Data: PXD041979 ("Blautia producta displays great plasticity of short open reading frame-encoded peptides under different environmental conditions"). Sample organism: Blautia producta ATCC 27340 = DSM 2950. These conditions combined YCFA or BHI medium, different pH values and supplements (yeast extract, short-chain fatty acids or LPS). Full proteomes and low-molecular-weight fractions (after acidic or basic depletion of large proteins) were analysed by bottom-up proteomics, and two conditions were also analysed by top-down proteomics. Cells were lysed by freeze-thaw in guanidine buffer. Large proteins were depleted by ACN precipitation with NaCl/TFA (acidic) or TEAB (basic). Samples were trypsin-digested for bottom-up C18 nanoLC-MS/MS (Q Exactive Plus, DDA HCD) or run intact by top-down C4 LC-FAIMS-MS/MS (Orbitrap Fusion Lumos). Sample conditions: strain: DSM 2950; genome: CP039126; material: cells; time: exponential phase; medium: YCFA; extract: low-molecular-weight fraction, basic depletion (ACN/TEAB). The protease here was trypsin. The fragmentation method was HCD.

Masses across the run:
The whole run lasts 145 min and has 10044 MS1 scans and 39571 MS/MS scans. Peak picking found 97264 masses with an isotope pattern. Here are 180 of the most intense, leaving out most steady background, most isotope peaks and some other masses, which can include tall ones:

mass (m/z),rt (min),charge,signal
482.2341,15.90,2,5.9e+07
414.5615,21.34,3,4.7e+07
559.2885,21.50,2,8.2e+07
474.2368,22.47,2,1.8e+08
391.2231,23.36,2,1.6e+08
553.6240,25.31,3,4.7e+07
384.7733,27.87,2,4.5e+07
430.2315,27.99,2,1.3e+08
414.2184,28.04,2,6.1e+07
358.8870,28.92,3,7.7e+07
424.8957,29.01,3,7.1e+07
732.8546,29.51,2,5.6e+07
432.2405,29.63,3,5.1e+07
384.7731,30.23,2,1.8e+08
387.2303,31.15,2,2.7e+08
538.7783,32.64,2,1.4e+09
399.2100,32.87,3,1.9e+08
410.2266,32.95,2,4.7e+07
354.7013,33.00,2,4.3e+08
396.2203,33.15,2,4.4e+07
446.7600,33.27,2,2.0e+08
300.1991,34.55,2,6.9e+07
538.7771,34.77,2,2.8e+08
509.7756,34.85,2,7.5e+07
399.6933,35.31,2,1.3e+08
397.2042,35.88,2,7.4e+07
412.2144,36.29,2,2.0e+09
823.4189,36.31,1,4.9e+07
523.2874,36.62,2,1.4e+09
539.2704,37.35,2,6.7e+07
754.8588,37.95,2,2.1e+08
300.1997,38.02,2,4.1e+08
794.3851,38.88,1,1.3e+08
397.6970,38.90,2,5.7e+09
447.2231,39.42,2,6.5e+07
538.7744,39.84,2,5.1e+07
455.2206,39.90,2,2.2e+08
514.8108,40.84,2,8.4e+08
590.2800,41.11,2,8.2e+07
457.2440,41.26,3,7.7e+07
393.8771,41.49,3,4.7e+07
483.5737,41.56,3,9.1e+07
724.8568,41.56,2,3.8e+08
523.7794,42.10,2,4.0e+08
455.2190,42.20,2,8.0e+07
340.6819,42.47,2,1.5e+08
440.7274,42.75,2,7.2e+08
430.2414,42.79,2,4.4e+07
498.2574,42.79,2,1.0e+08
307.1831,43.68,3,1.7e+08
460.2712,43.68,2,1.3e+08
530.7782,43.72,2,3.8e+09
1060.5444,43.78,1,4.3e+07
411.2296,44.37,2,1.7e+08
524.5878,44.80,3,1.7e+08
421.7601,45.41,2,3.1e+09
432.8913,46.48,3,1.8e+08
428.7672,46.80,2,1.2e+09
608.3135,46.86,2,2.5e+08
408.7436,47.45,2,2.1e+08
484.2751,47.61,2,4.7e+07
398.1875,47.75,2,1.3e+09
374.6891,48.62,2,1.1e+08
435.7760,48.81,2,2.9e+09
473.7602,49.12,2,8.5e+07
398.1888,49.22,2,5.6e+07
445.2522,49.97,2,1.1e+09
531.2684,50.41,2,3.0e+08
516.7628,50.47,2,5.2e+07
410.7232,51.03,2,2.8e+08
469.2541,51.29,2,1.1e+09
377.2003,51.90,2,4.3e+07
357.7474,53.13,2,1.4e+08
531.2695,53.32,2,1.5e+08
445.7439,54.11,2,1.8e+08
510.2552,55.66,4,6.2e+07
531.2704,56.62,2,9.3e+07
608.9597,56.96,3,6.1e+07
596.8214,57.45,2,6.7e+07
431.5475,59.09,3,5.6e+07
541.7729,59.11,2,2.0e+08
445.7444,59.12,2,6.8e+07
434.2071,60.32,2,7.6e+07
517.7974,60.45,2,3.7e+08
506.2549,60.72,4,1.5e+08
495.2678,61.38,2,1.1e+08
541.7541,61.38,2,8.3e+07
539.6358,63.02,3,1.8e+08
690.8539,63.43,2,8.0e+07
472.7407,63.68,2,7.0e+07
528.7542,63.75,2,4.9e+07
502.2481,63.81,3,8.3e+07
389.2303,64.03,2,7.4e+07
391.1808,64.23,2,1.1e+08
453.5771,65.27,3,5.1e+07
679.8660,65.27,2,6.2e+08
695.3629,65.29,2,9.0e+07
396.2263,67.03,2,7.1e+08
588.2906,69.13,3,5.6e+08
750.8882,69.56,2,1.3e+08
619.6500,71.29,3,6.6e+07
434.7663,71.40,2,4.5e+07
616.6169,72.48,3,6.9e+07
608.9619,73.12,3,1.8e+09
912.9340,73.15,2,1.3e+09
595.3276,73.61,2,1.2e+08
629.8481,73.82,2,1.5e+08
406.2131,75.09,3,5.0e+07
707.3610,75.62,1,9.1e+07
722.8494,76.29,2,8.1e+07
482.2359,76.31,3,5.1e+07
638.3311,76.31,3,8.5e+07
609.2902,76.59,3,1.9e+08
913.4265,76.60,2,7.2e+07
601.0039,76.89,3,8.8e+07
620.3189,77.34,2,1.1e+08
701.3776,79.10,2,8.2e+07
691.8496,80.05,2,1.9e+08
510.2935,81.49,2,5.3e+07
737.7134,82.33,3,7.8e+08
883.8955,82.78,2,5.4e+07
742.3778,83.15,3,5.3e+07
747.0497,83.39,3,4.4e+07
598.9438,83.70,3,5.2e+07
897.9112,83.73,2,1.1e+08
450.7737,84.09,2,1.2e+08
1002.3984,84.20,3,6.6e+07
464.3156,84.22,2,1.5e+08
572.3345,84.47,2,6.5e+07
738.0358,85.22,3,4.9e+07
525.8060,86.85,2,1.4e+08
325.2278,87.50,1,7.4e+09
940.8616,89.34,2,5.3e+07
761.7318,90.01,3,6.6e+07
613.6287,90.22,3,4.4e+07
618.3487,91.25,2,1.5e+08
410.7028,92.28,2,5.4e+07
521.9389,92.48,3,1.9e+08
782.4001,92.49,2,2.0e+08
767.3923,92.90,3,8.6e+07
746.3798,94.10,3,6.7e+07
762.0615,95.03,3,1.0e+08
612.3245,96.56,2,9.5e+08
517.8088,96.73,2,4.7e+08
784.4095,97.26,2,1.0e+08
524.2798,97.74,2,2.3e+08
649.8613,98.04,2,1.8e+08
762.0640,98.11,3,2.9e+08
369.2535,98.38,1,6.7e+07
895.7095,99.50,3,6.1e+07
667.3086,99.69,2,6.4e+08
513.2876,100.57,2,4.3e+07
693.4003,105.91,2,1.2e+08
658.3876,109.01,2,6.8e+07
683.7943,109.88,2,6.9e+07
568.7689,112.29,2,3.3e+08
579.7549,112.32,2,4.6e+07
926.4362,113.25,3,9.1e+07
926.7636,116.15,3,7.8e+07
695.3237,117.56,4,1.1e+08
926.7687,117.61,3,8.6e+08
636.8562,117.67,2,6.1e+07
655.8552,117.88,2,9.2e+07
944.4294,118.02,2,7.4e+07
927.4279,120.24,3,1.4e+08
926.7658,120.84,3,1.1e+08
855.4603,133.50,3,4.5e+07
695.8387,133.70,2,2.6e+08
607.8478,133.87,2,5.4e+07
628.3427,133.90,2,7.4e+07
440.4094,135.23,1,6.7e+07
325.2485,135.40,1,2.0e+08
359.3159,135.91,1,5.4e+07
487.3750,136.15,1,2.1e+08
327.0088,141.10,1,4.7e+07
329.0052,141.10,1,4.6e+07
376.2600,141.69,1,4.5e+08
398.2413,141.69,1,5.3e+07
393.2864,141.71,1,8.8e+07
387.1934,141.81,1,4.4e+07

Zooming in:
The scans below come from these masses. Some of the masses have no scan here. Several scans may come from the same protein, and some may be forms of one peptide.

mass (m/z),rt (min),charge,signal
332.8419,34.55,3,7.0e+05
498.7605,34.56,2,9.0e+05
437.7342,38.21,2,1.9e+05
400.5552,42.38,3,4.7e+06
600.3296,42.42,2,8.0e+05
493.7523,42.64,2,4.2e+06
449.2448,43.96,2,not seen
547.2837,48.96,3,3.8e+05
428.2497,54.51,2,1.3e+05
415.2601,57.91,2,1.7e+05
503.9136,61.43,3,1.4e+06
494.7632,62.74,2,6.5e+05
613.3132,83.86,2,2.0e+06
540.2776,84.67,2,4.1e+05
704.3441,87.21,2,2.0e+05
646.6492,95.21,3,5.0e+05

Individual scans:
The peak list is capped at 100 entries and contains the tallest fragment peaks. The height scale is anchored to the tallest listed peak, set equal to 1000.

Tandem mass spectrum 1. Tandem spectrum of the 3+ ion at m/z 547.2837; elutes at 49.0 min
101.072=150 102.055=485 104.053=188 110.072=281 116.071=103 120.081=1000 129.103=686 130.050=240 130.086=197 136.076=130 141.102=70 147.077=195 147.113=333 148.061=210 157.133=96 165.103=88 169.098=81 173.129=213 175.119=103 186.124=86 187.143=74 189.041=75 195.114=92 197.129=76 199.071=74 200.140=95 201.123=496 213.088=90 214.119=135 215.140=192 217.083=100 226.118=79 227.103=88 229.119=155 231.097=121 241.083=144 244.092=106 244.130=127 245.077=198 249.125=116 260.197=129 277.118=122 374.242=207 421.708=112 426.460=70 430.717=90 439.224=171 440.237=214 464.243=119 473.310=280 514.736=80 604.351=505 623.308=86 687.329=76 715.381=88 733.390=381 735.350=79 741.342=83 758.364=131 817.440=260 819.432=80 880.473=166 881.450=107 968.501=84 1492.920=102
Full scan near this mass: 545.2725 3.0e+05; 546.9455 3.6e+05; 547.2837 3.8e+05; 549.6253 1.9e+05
Fragment assignments: 147.11 is y1 +K; 260.20 is y2 +L; 374.24 is y3 +N; 473.31 is y4 +V; 604.35 is y5 +M; 733.39 is y6 +E; 129.10 is b2(2+) +KK; 758.36 is b6; 130.09 is y1-NH3; 715.38 is y6-H2O; 741.34 is b6-NH3; 101.07 is immonium Q; 102.06 is immonium E; 104.05 is immonium M; 120.08 is immonium F
Candidate: KKQEDEFEMVNLK as its M+2 isotope [confident]
Protein: DUF2007 domain-containing protein (GXM18_15405, A0ABX6JDK2)

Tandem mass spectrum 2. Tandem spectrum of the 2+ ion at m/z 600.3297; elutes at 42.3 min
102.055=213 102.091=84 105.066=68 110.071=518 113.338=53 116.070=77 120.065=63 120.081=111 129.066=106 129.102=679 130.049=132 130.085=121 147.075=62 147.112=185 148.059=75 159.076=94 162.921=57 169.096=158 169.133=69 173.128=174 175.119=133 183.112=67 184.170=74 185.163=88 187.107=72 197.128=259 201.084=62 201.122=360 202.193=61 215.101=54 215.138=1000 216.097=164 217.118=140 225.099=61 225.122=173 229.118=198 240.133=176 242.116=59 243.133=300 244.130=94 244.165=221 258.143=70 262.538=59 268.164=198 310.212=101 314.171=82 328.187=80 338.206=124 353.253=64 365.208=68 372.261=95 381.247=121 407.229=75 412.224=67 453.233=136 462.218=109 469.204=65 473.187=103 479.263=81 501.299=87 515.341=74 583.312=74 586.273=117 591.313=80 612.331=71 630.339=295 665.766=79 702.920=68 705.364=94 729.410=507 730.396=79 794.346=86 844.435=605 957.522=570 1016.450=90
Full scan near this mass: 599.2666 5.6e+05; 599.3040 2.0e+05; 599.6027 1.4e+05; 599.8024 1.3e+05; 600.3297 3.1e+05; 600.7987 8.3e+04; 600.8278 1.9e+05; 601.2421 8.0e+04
Fragment assignments: 147.11 is y1 +K; 244.17 is y2 +P; 372.26 is y3 +K; 501.30 is y4 +E; 630.34 is y5 +E; 729.41 is y6 +V; 365.21 is y6(2+); 844.44 is y7 +D; 957.52 is y8 +L; 479.26 is y8(2+); 243.13 is b2 +EI; 129.10 is y1-H2O; 130.09 is y1-NH3; 612.33 is y5-H2O; 225.12 is b2-H2O; 338.21 is b3-H2O; 453.23 is b4-H2O; 102.06 is a1; 215.14 is a2; 591.31 is parent-H2O(2+); 187.11 is internal-DV-CO; 201.12 is internal-LD-CO; 215.10 is internal-DV; 229.12 is internal-LD; 240.13 is internal-EK-H2O; 258.14 is internal-EK; 328.19 is internal-LDV; 473.19 is internal-DVEE
Candidate: EILDVEEKPK [confident]
Protein: Uncharacterized protein (GXM18_17730, A0ABX6JED5)

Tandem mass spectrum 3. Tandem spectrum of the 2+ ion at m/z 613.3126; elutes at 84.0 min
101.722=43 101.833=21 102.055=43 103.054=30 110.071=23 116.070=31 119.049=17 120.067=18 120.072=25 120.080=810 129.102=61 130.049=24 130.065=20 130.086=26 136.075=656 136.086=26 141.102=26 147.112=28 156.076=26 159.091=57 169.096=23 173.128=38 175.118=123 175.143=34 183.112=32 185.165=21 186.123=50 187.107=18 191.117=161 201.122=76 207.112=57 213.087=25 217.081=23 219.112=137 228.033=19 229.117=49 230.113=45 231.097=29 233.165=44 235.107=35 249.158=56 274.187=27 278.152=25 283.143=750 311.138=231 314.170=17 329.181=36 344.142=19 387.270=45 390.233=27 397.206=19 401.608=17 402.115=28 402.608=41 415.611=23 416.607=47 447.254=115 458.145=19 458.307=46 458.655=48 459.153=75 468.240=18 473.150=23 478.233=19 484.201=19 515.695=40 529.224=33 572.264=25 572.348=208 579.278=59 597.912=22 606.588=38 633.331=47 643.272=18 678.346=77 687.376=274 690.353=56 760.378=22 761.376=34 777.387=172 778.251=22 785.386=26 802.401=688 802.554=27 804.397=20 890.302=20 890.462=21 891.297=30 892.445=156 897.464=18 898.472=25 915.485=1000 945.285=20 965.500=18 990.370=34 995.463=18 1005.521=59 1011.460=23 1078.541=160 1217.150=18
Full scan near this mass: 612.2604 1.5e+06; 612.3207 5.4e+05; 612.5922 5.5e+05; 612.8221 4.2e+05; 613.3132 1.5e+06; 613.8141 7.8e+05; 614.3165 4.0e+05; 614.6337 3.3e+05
Fragment assignments: 175.12 is y1 +R; 274.19 is y2 +V; 387.27 is y3 +L; 458.31 is y4 +A; 572.35 is y5 +N; 687.38 is y6 +D; 802.40 is y7 +D; 915.49 is y8 +L; 1078.54 is y9 +Y; 311.14 is b2 +FY; 283.14 is a2; 201.12 is internal-LD-CO; 229.12 is internal-LD; 344.14 is internal-LDD; 120.08 is immonium F; 136.08 is immonium Y
Candidate: FYLDDNALVR [confident]
Protein: Uncharacterized protein (GXM18_17730, A0ABX6JED5)

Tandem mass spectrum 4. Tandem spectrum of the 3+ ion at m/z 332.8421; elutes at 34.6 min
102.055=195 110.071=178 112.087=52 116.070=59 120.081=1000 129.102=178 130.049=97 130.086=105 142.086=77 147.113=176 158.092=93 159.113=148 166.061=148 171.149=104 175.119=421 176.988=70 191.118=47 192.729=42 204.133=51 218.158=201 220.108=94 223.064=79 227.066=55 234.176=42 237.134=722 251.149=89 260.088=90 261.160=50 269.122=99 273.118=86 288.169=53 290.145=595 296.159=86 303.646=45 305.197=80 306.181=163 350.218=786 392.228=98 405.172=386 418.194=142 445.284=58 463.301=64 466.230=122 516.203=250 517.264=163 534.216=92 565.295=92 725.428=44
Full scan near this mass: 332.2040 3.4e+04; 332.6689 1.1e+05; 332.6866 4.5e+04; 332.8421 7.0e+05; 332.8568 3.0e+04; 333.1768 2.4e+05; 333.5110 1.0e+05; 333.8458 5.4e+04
Fragment assignments: 175.12 is y1 +R; 290.15 is y2 +D; 405.17 is y3 +D; 534.22 is y4 +E; 237.13 is b2 +VH; 350.22 is b3 +L; 463.30 is b4 +L; 158.09 is y1-NH3; 273.12 is y2-NH3; 516.20 is y4-H2O; 251.15 is internal-HL; 102.06 is immonium E; 110.07 is immonium H; 112.09 is immonium R-NH3
Candidate: VHLLEDDR [confident]
Protein: Uncharacterized protein (GXM18_17730, A0ABX6JED5)

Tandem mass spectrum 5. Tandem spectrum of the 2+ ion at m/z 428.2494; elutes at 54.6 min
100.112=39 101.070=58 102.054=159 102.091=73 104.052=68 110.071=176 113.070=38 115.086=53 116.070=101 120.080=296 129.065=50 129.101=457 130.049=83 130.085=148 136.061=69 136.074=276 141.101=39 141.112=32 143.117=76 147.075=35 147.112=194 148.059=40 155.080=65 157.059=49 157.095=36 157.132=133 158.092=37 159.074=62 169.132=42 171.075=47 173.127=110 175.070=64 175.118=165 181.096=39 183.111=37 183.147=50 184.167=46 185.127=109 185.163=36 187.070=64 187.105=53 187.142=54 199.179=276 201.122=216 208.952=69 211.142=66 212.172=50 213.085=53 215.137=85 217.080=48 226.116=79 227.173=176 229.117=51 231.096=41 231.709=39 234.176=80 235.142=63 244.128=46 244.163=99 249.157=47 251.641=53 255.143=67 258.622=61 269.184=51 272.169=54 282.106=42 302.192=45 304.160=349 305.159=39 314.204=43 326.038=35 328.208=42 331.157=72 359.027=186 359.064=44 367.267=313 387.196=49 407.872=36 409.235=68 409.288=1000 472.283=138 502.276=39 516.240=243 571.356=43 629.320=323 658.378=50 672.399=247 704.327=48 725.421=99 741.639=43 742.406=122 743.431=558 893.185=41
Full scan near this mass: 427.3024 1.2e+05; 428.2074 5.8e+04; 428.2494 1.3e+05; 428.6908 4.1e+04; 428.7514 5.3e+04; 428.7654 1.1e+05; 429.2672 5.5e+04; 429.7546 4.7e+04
Fragment assignments: 175.12 is y1 +R; 304.16 is y2 +E; 516.24 is y4 +PD; 258.62 is y4(2+); 629.32 is y5 +L; 742.41 is y6 +L; 227.17 is b2 +IL; 158.09 is y1-NH3; 199.18 is a2; 102.05 is immonium E
Candidate: ILLPDER [fairly confident]
Protein: MogA/MoaB family molybdenum cofactor biosynthesis protein (GXM18_26600, A0ABX6JH87)

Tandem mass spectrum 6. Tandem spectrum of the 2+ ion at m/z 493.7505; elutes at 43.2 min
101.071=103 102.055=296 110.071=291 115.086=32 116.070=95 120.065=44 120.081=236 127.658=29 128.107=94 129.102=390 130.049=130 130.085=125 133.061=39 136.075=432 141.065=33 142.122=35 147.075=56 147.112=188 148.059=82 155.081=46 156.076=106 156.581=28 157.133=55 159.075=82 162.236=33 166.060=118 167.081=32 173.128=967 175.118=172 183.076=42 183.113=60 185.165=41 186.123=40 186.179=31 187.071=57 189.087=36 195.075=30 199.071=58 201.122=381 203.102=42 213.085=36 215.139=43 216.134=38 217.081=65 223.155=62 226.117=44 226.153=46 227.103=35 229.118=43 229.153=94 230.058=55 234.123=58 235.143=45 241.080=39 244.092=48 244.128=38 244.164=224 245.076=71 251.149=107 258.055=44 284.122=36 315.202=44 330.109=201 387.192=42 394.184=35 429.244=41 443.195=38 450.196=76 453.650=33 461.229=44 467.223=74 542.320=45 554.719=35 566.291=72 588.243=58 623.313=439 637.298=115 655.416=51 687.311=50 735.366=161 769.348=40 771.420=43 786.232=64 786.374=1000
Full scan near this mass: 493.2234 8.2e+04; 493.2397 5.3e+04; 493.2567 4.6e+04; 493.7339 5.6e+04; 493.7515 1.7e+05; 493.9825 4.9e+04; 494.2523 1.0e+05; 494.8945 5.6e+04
Fragment assignments: 175.12 is y1 +R; 467.22 is y3 +YE; 566.29 is y4 +V; 623.31 is y5 +G; 786.37 is y6 +Y; 201.12 is b2 +TV; 450.20 is y3-NH3; 769.35 is y6-NH3; 183.11 is b2-H2O; 173.13 is a2; 102.06 is immonium E; 136.08 is immonium Y
Candidate: TVYGVYER [confident]
Protein: DUF2007 domain-containing protein (GXM18_15405, A0ABX6JDK2)

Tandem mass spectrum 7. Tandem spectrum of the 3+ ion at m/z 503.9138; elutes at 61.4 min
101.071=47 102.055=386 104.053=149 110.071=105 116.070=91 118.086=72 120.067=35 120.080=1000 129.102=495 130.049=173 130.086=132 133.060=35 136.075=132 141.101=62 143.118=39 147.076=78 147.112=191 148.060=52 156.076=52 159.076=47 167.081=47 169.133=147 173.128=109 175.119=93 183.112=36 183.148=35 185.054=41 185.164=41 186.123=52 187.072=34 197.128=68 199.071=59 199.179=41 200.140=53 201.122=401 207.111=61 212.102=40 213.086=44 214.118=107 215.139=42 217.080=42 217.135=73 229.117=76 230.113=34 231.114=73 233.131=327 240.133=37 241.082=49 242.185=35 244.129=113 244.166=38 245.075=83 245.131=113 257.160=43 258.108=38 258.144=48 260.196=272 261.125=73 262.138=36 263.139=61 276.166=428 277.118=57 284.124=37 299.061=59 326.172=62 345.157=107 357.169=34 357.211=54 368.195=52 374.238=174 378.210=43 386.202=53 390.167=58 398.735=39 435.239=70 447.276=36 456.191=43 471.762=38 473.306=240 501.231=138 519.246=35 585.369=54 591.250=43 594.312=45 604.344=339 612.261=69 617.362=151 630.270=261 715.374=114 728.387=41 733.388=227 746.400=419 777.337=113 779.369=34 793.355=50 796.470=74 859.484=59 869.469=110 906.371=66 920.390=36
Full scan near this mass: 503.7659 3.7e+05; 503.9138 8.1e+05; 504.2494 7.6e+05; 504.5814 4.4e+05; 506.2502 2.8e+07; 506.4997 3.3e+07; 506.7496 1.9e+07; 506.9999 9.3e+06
Fragment assignments: 147.11 is y1 +K; 260.20 is y2 +L; 374.24 is y3 +N; 473.31 is y4 +V; 604.34 is y5 +M; 733.39 is y6 +E; 257.16 is b2 +KQ; 386.20 is b3 +E; 501.23 is b4 +D; 630.27 is b5 +E; 777.34 is b6 +F; 129.10 is y1-H2O; 130.09 is y1-NH3; 242.19 is y2-H2O; 357.21 is y3-NH3; 715.37 is y6-H2O; 240.13 is b2-NH3; 120.08 is b2-H2O(2+); 368.20 is b3-H2O; 612.26 is b5-H2O; 345.16 is internal-MVN; 101.07 is immonium Q; 102.06 is immonium E; 104.05 is immonium M
Candidate: KQEDEFEMVNLK [confident]
Protein: DUF2007 domain-containing protein (GXM18_15405, A0ABX6JDK2)

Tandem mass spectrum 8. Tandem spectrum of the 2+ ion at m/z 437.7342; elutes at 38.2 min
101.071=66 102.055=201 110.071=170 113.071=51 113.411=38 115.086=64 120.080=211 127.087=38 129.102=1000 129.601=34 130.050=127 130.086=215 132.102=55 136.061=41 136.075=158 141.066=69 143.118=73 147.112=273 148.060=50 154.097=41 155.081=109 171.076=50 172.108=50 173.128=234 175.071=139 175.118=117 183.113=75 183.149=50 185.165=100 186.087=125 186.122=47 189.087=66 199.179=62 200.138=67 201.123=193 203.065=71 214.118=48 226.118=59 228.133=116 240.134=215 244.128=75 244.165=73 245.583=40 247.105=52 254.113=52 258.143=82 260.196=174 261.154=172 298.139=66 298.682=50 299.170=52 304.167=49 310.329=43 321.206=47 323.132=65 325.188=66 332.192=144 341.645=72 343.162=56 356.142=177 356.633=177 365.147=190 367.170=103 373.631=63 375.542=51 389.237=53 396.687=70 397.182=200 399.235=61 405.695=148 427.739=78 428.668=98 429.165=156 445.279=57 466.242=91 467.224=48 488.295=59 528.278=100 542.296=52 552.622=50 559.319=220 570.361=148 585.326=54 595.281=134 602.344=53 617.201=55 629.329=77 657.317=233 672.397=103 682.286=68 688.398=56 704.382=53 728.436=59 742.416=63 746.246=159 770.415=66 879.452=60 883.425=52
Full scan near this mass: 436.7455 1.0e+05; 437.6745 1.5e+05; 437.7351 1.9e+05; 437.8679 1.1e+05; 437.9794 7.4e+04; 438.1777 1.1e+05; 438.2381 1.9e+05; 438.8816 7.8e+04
Fragment assignments: 147.11 is y1 +K; 261.15 is y2 +N; 332.19 is y3 +A; 445.28 is y4 +L; 559.32 is y5 +N; 672.40 is y6 +L; 203.07 is b2 +DS; 129.10 is y1-H2O; 130.09 is y1-NH3; 244.13 is y2-NH3; 542.30 is y5-NH3; 742.42 is y7-NH3; 298.14 is b3-H2O; 175.07 is a2
Candidate: DSLNLANK [fairly confident]
Protein: Peptide chain release factor 2 (prfB, A0ABX6J7D6)

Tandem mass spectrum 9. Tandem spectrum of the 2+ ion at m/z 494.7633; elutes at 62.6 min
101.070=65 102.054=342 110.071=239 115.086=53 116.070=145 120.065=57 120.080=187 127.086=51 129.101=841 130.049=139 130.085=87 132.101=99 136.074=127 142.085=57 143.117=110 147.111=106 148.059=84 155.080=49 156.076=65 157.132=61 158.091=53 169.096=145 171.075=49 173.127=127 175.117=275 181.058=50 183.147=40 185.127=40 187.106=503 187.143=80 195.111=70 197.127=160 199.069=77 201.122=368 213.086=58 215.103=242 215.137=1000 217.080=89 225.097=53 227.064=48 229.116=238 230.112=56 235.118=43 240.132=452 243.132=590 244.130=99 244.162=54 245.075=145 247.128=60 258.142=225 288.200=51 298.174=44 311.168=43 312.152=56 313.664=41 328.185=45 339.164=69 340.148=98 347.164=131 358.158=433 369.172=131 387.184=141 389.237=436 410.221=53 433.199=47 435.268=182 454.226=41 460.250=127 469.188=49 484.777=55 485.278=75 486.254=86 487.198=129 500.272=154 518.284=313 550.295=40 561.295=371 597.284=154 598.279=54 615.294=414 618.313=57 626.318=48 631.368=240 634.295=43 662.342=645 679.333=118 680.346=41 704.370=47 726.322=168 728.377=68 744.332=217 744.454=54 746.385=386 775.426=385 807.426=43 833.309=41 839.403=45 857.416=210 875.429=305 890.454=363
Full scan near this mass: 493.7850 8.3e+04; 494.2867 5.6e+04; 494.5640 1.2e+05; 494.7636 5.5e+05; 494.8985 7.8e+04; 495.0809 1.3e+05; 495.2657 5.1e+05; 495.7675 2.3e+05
Fragment assignments: 132.10 is y1 +I; 389.24 is y3 +KE; 631.37 is y5 +LE; 746.39 is y6 +D; 875.43 is y7 +E; 243.13 is b2 +IE; 358.16 is b3 +D; 728.38 is b6 +LEK; 857.42 is b7 +E; 500.27 is y4-H2O; 340.15 is b3-H2O; 839.40 is b7-H2O; 215.14 is a2; 369.17 is internal-EKE-H2O; 387.18 is internal-EKE; 486.25 is internal-DLEK; 487.20 is internal-EDLE; 102.05 is immonium E
Candidate: IEDLEKEI [confident]
Protein: Phage protein (GXM18_07890, A0ABX6J6B7)
Likely interfering peptide: VDITTLGDR, charge 2, m/z 495.27; its peaks: 175.12 is y1; 215.10 is b2; 328.19 is b3; 347.16 is y3; 460.25 is y4; 561.30 is y5; 662.34 is y6; 775.43 is y7; 890.45 is y8

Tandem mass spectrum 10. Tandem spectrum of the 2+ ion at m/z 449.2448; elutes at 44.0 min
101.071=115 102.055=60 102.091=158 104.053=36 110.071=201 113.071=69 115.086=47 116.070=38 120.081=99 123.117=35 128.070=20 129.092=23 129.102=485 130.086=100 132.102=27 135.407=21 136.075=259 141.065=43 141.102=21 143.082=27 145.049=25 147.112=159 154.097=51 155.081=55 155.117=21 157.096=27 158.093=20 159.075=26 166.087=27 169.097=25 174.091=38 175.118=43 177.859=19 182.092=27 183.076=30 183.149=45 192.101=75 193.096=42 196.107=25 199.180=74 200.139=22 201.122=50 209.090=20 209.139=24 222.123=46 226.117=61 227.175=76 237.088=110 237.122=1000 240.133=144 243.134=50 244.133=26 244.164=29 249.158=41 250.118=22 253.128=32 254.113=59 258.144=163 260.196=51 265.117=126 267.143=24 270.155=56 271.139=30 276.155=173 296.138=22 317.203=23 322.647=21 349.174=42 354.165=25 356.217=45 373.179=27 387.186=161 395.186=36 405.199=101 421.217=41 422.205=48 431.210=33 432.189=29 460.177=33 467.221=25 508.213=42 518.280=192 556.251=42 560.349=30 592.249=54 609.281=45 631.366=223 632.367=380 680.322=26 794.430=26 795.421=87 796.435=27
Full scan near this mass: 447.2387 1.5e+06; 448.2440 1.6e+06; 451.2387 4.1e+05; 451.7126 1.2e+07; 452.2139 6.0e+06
Fragment assignments: 147.11 is y1 +K; 276.16 is y2 +E; 405.20 is y3 +E; 518.28 is y4 +L; 631.37 is y5 +I; 794.43 is y6 +Y; 265.12 is b2 +TY; 129.10 is y1-H2O; 130.09 is y1-NH3; 258.14 is y2-H2O; 387.19 is y3-H2O; 237.12 is a2; 356.22 is internal-ILE; 102.06 is immonium E; 136.08 is immonium Y; 632.37 is y5 isotope
Candidate: TYILEEK as its M+2 isotope [confident]
Protein: Phage protein (GXM18_07890, A0ABX6J6B7)

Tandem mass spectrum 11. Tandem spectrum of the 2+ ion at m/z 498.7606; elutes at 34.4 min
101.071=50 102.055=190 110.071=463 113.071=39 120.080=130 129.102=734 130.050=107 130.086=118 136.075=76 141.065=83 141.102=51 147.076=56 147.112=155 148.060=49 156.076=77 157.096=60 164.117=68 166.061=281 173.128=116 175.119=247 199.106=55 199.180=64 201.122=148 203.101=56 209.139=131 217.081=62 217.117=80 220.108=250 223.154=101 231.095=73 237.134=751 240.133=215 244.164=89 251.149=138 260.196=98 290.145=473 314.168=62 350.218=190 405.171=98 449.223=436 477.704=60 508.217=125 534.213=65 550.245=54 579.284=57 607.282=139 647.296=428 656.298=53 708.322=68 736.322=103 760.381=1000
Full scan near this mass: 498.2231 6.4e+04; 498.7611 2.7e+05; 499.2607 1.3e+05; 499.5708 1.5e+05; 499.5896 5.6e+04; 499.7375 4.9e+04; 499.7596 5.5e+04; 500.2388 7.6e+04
Same neutral mass as scan 4, at another charge and at about the same time. The peaks in common include scan 4's b2, b3, y1, y2, y3 and y4.
Fragment assignments: 175.12 is y1 +R; 290.15 is y2 +D; 405.17 is y3 +D; 534.21 is y4 +E; 647.30 is y5 +L; 760.38 is y6 +L; 449.22 is y7(2+) +H; 237.13 is b2 +VH; 350.22 is b3 +L; 209.14 is a2; 223.15 is internal-HL-CO; 251.15 is internal-HL; 102.06 is immonium E; 110.07 is immonium H
Candidate: VHLLEDDR [confident]
Protein: Uncharacterized protein (GXM18_17730, A0ABX6JED5)

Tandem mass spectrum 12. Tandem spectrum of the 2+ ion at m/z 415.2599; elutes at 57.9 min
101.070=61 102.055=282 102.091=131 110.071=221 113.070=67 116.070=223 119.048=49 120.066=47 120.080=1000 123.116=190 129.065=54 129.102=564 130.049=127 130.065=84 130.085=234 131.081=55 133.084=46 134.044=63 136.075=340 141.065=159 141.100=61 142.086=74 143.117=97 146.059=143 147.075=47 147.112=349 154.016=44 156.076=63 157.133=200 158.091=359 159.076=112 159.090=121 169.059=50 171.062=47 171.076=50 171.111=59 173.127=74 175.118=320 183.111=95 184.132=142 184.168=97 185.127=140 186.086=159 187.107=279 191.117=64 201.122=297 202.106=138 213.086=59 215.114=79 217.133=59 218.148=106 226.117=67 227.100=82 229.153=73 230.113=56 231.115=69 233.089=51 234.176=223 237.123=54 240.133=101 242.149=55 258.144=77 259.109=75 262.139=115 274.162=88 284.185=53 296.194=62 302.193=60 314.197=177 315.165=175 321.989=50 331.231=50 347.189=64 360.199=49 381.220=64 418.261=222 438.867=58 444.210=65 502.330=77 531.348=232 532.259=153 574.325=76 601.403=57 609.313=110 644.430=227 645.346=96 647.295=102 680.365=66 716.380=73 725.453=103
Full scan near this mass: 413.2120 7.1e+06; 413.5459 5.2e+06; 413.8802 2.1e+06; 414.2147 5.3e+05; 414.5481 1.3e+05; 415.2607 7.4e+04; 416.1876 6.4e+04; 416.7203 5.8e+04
Fragment assignments: 147.11 is y1 +K; 218.15 is y2 +A; 331.23 is y3 +I; 418.26 is y4 +S; 531.35 is y5 +L; 644.43 is y6 +I; 186.09 is b2 +NA; 129.10 is y1-H2O; 130.09 is y1-NH3; 201.12 is y2-NH3; 169.06 is b2-NH3; 158.09 is a2
Candidate: NAILSIAK [confident]
Protein: Transposase (GXM18_15655, A0ABX6JDF0)

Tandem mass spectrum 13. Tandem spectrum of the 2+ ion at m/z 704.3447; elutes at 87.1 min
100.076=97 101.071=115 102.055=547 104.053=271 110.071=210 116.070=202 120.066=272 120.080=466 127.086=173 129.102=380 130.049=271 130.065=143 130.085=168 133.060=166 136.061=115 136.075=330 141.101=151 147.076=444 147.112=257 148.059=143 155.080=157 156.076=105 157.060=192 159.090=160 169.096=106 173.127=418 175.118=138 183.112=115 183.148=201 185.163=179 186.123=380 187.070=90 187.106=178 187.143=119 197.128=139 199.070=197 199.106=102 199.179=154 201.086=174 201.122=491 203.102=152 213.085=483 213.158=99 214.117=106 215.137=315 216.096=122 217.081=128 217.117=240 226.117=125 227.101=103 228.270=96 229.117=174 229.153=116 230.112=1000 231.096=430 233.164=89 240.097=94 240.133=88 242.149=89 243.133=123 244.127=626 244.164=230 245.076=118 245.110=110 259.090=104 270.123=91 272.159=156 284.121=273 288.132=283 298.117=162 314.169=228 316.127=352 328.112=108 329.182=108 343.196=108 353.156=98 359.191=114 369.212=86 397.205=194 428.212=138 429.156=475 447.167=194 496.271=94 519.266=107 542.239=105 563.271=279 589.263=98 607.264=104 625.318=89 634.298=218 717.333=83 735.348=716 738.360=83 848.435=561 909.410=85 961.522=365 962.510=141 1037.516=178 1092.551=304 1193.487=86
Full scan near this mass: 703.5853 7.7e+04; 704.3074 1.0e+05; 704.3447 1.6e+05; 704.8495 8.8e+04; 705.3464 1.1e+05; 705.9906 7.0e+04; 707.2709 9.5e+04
Fragment assignments: 147.11 is y1 +K; 563.27 is y5; 634.30 is y6 +A; 735.35 is y7 +T; 848.44 is y8 +I; 961.52 is y9 +L; 1092.55 is y10 +M; 316.13 is b2 +EW; 447.17 is b3 +M; 129.10 is y1-H2O; 130.09 is y1-NH3; 717.33 is y7-H2O; 298.12 is b2-H2O; 429.16 is b3-H2O; 542.24 is b4-H2O; 102.06 is a1; 288.13 is a2; 230.11 is internal-TAG; 343.20 is internal-ITAG; 104.05 is immonium M; 159.09 is immonium W
Candidate: EWMLITAGTEEK [confident]
Protein: Flavin reductase family protein (GXM18_07725, A0ABX6J5Q9)

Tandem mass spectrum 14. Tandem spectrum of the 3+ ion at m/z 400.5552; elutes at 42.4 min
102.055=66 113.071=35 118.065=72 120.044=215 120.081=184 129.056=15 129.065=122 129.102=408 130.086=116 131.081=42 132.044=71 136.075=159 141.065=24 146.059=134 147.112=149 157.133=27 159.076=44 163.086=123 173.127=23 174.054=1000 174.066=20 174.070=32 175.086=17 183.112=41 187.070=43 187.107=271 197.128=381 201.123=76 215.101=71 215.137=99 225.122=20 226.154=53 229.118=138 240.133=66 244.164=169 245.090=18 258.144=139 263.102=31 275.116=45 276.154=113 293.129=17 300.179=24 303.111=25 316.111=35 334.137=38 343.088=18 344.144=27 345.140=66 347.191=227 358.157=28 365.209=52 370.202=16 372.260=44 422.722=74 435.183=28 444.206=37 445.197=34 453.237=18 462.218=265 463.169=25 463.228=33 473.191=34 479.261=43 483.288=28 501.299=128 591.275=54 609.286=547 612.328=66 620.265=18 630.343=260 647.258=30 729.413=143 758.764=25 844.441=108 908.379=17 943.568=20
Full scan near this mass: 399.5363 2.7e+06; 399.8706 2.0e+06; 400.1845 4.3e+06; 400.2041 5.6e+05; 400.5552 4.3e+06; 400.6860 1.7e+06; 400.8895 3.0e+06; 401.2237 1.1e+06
The same neutral mass as scan 2, at another charge and at about the same time. Recurring here: that scan's y2, y3, y4, y5, y6, y6(2+), y7 and y8(2+).
Fragment assignments: 147.11 is y1 +K; 244.16 is y2 +P; 372.26 is y3 +K; 501.30 is y4 +E; 630.34 is y5 +E; 729.41 is y6 +V; 365.21 is y6(2+); 844.44 is y7 +D; 422.72 is y7(2+); 479.26 is y8(2+) +L; 129.10 is y1-H2O; 130.09 is y1-NH3; 226.15 is y2-H2O; 483.29 is y4-H2O; 612.33 is y5-H2O; 225.12 is b2-H2O; 453.24 is b4-H2O; 102.06 is a1; 215.14 is a2; 344.14 is internal-DVE; 358.16 is internal-VEE
Candidate: EILDVEEKPK [confident]
Protein: Uncharacterized protein (GXM18_17730, A0ABX6JED5)

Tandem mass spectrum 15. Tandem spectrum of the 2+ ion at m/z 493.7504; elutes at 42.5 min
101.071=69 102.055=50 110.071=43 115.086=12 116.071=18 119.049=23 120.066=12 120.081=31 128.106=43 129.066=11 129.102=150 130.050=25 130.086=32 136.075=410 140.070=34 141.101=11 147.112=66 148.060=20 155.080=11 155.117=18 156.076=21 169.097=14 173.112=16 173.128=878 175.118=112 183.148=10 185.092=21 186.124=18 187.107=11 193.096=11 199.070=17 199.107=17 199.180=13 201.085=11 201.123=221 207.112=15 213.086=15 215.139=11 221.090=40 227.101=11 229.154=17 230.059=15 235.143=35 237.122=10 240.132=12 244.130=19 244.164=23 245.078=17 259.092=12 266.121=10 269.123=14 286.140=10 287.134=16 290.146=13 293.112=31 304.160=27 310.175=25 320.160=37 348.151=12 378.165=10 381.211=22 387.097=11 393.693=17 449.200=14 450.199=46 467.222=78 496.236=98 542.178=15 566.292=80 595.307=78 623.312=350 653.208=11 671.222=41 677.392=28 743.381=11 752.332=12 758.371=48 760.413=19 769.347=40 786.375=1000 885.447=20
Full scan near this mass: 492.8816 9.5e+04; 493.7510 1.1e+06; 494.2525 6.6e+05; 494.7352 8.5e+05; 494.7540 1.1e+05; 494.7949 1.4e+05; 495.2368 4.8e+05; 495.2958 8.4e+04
Same precursor as scan 6. Recurring here: that scan's b2, y1, y3, y4, y5 and y6.
Fragment assignments: 175.12 is y1 +R; 304.16 is y2 +E; 467.22 is y3 +Y; 566.29 is y4 +V; 623.31 is y5 +G; 786.38 is y6 +Y; 393.69 is y6(2+); 885.45 is y7 +V; 201.12 is b2 +TV; 287.13 is y2-NH3; 450.20 is y3-NH3; 769.35 is y6-NH3; 173.13 is a2; 193.10 is internal-YG-CO; 221.09 is internal-YG; 293.11 is internal-YE; 320.16 is internal-VYG; 449.20 is internal-GVYE; 102.06 is immonium E; 136.08 is immonium Y
Candidate: TVYGVYER [confident]
Protein: DUF2007 domain-containing protein (GXM18_15405, A0ABX6JDK2)
Likely interfering peptide: ETYVDAYK, charge 2, m/z 494.73; its peaks: 147.11 is y1; 310.18 is y2; 381.21 is y3; 496.24 is y4; 595.31 is y5; 758.37 is y6

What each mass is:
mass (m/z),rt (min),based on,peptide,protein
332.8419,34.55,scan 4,VHLLEDDR,Uncharacterized protein (A0ABX6JED5)
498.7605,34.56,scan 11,VHLLEDDR,Uncharacterized protein (A0ABX6JED5)
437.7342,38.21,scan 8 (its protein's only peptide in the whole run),DSLNLANK,prfB (rests on one peptide)
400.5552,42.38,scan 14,EILDVEEKPK,Uncharacterized protein (A0ABX6JED5)
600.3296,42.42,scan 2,EILDVEEKPK,Uncharacterized protein (A0ABX6JED5)
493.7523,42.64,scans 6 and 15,TVYGVYER,DUF2007 domain-containing protein (A0ABX6JDK2)
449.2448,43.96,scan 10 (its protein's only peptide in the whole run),TYILEEK as its M+2 isotope,Phage protein (A0ABX6J6B7) (rests on one peptide)
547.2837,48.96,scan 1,KKQEDEFEMVNLK as its M+2 isotope,DUF2007 domain-containing protein (A0ABX6JDK2)
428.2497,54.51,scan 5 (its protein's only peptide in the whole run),ILLPDER,MogA/MoaB family molybdenum cofactor biosynthesis protein (A0ABX6JH87) (rests on one peptide)
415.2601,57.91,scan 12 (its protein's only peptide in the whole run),NAILSIAK,Transposase (A0ABX6JDF0) (rests on one peptide)
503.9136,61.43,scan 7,KQEDEFEMVNLK,DUF2007 domain-containing protein (A0ABX6JDK2)
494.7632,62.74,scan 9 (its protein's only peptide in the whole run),IEDLEKEI,Phage protein (A0ABX6J6B7) (rests on one peptide)
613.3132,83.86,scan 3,FYLDDNALVR,Uncharacterized protein (A0ABX6JED5)
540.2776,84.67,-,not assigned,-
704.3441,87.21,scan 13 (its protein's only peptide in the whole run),EWMLITAGTEEK,Flavin reductase family protein (A0ABX6J5Q9) (rests on one peptide)
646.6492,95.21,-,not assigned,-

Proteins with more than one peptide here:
- Scans 1, 6, 7 and 15: 3 peptides of DUF2007 domain-containing protein (GXM18_15405, A0ABX6JDK2). These scans cover residues 5-25 of its 105 residues.
- Scans 2, 3, 4, 11 and 14: 3 peptides of Uncharacterized protein (GXM18_17730, A0ABX6JED5). These scans cover residues 6-25 and 52-59 of its 94 residues.
- Scans 9 and 10: 2 peptides of Phage protein (GXM18_07890, A0ABX6J6B7). These scans cover residues 54-60 and 68-75 of its 75 residues.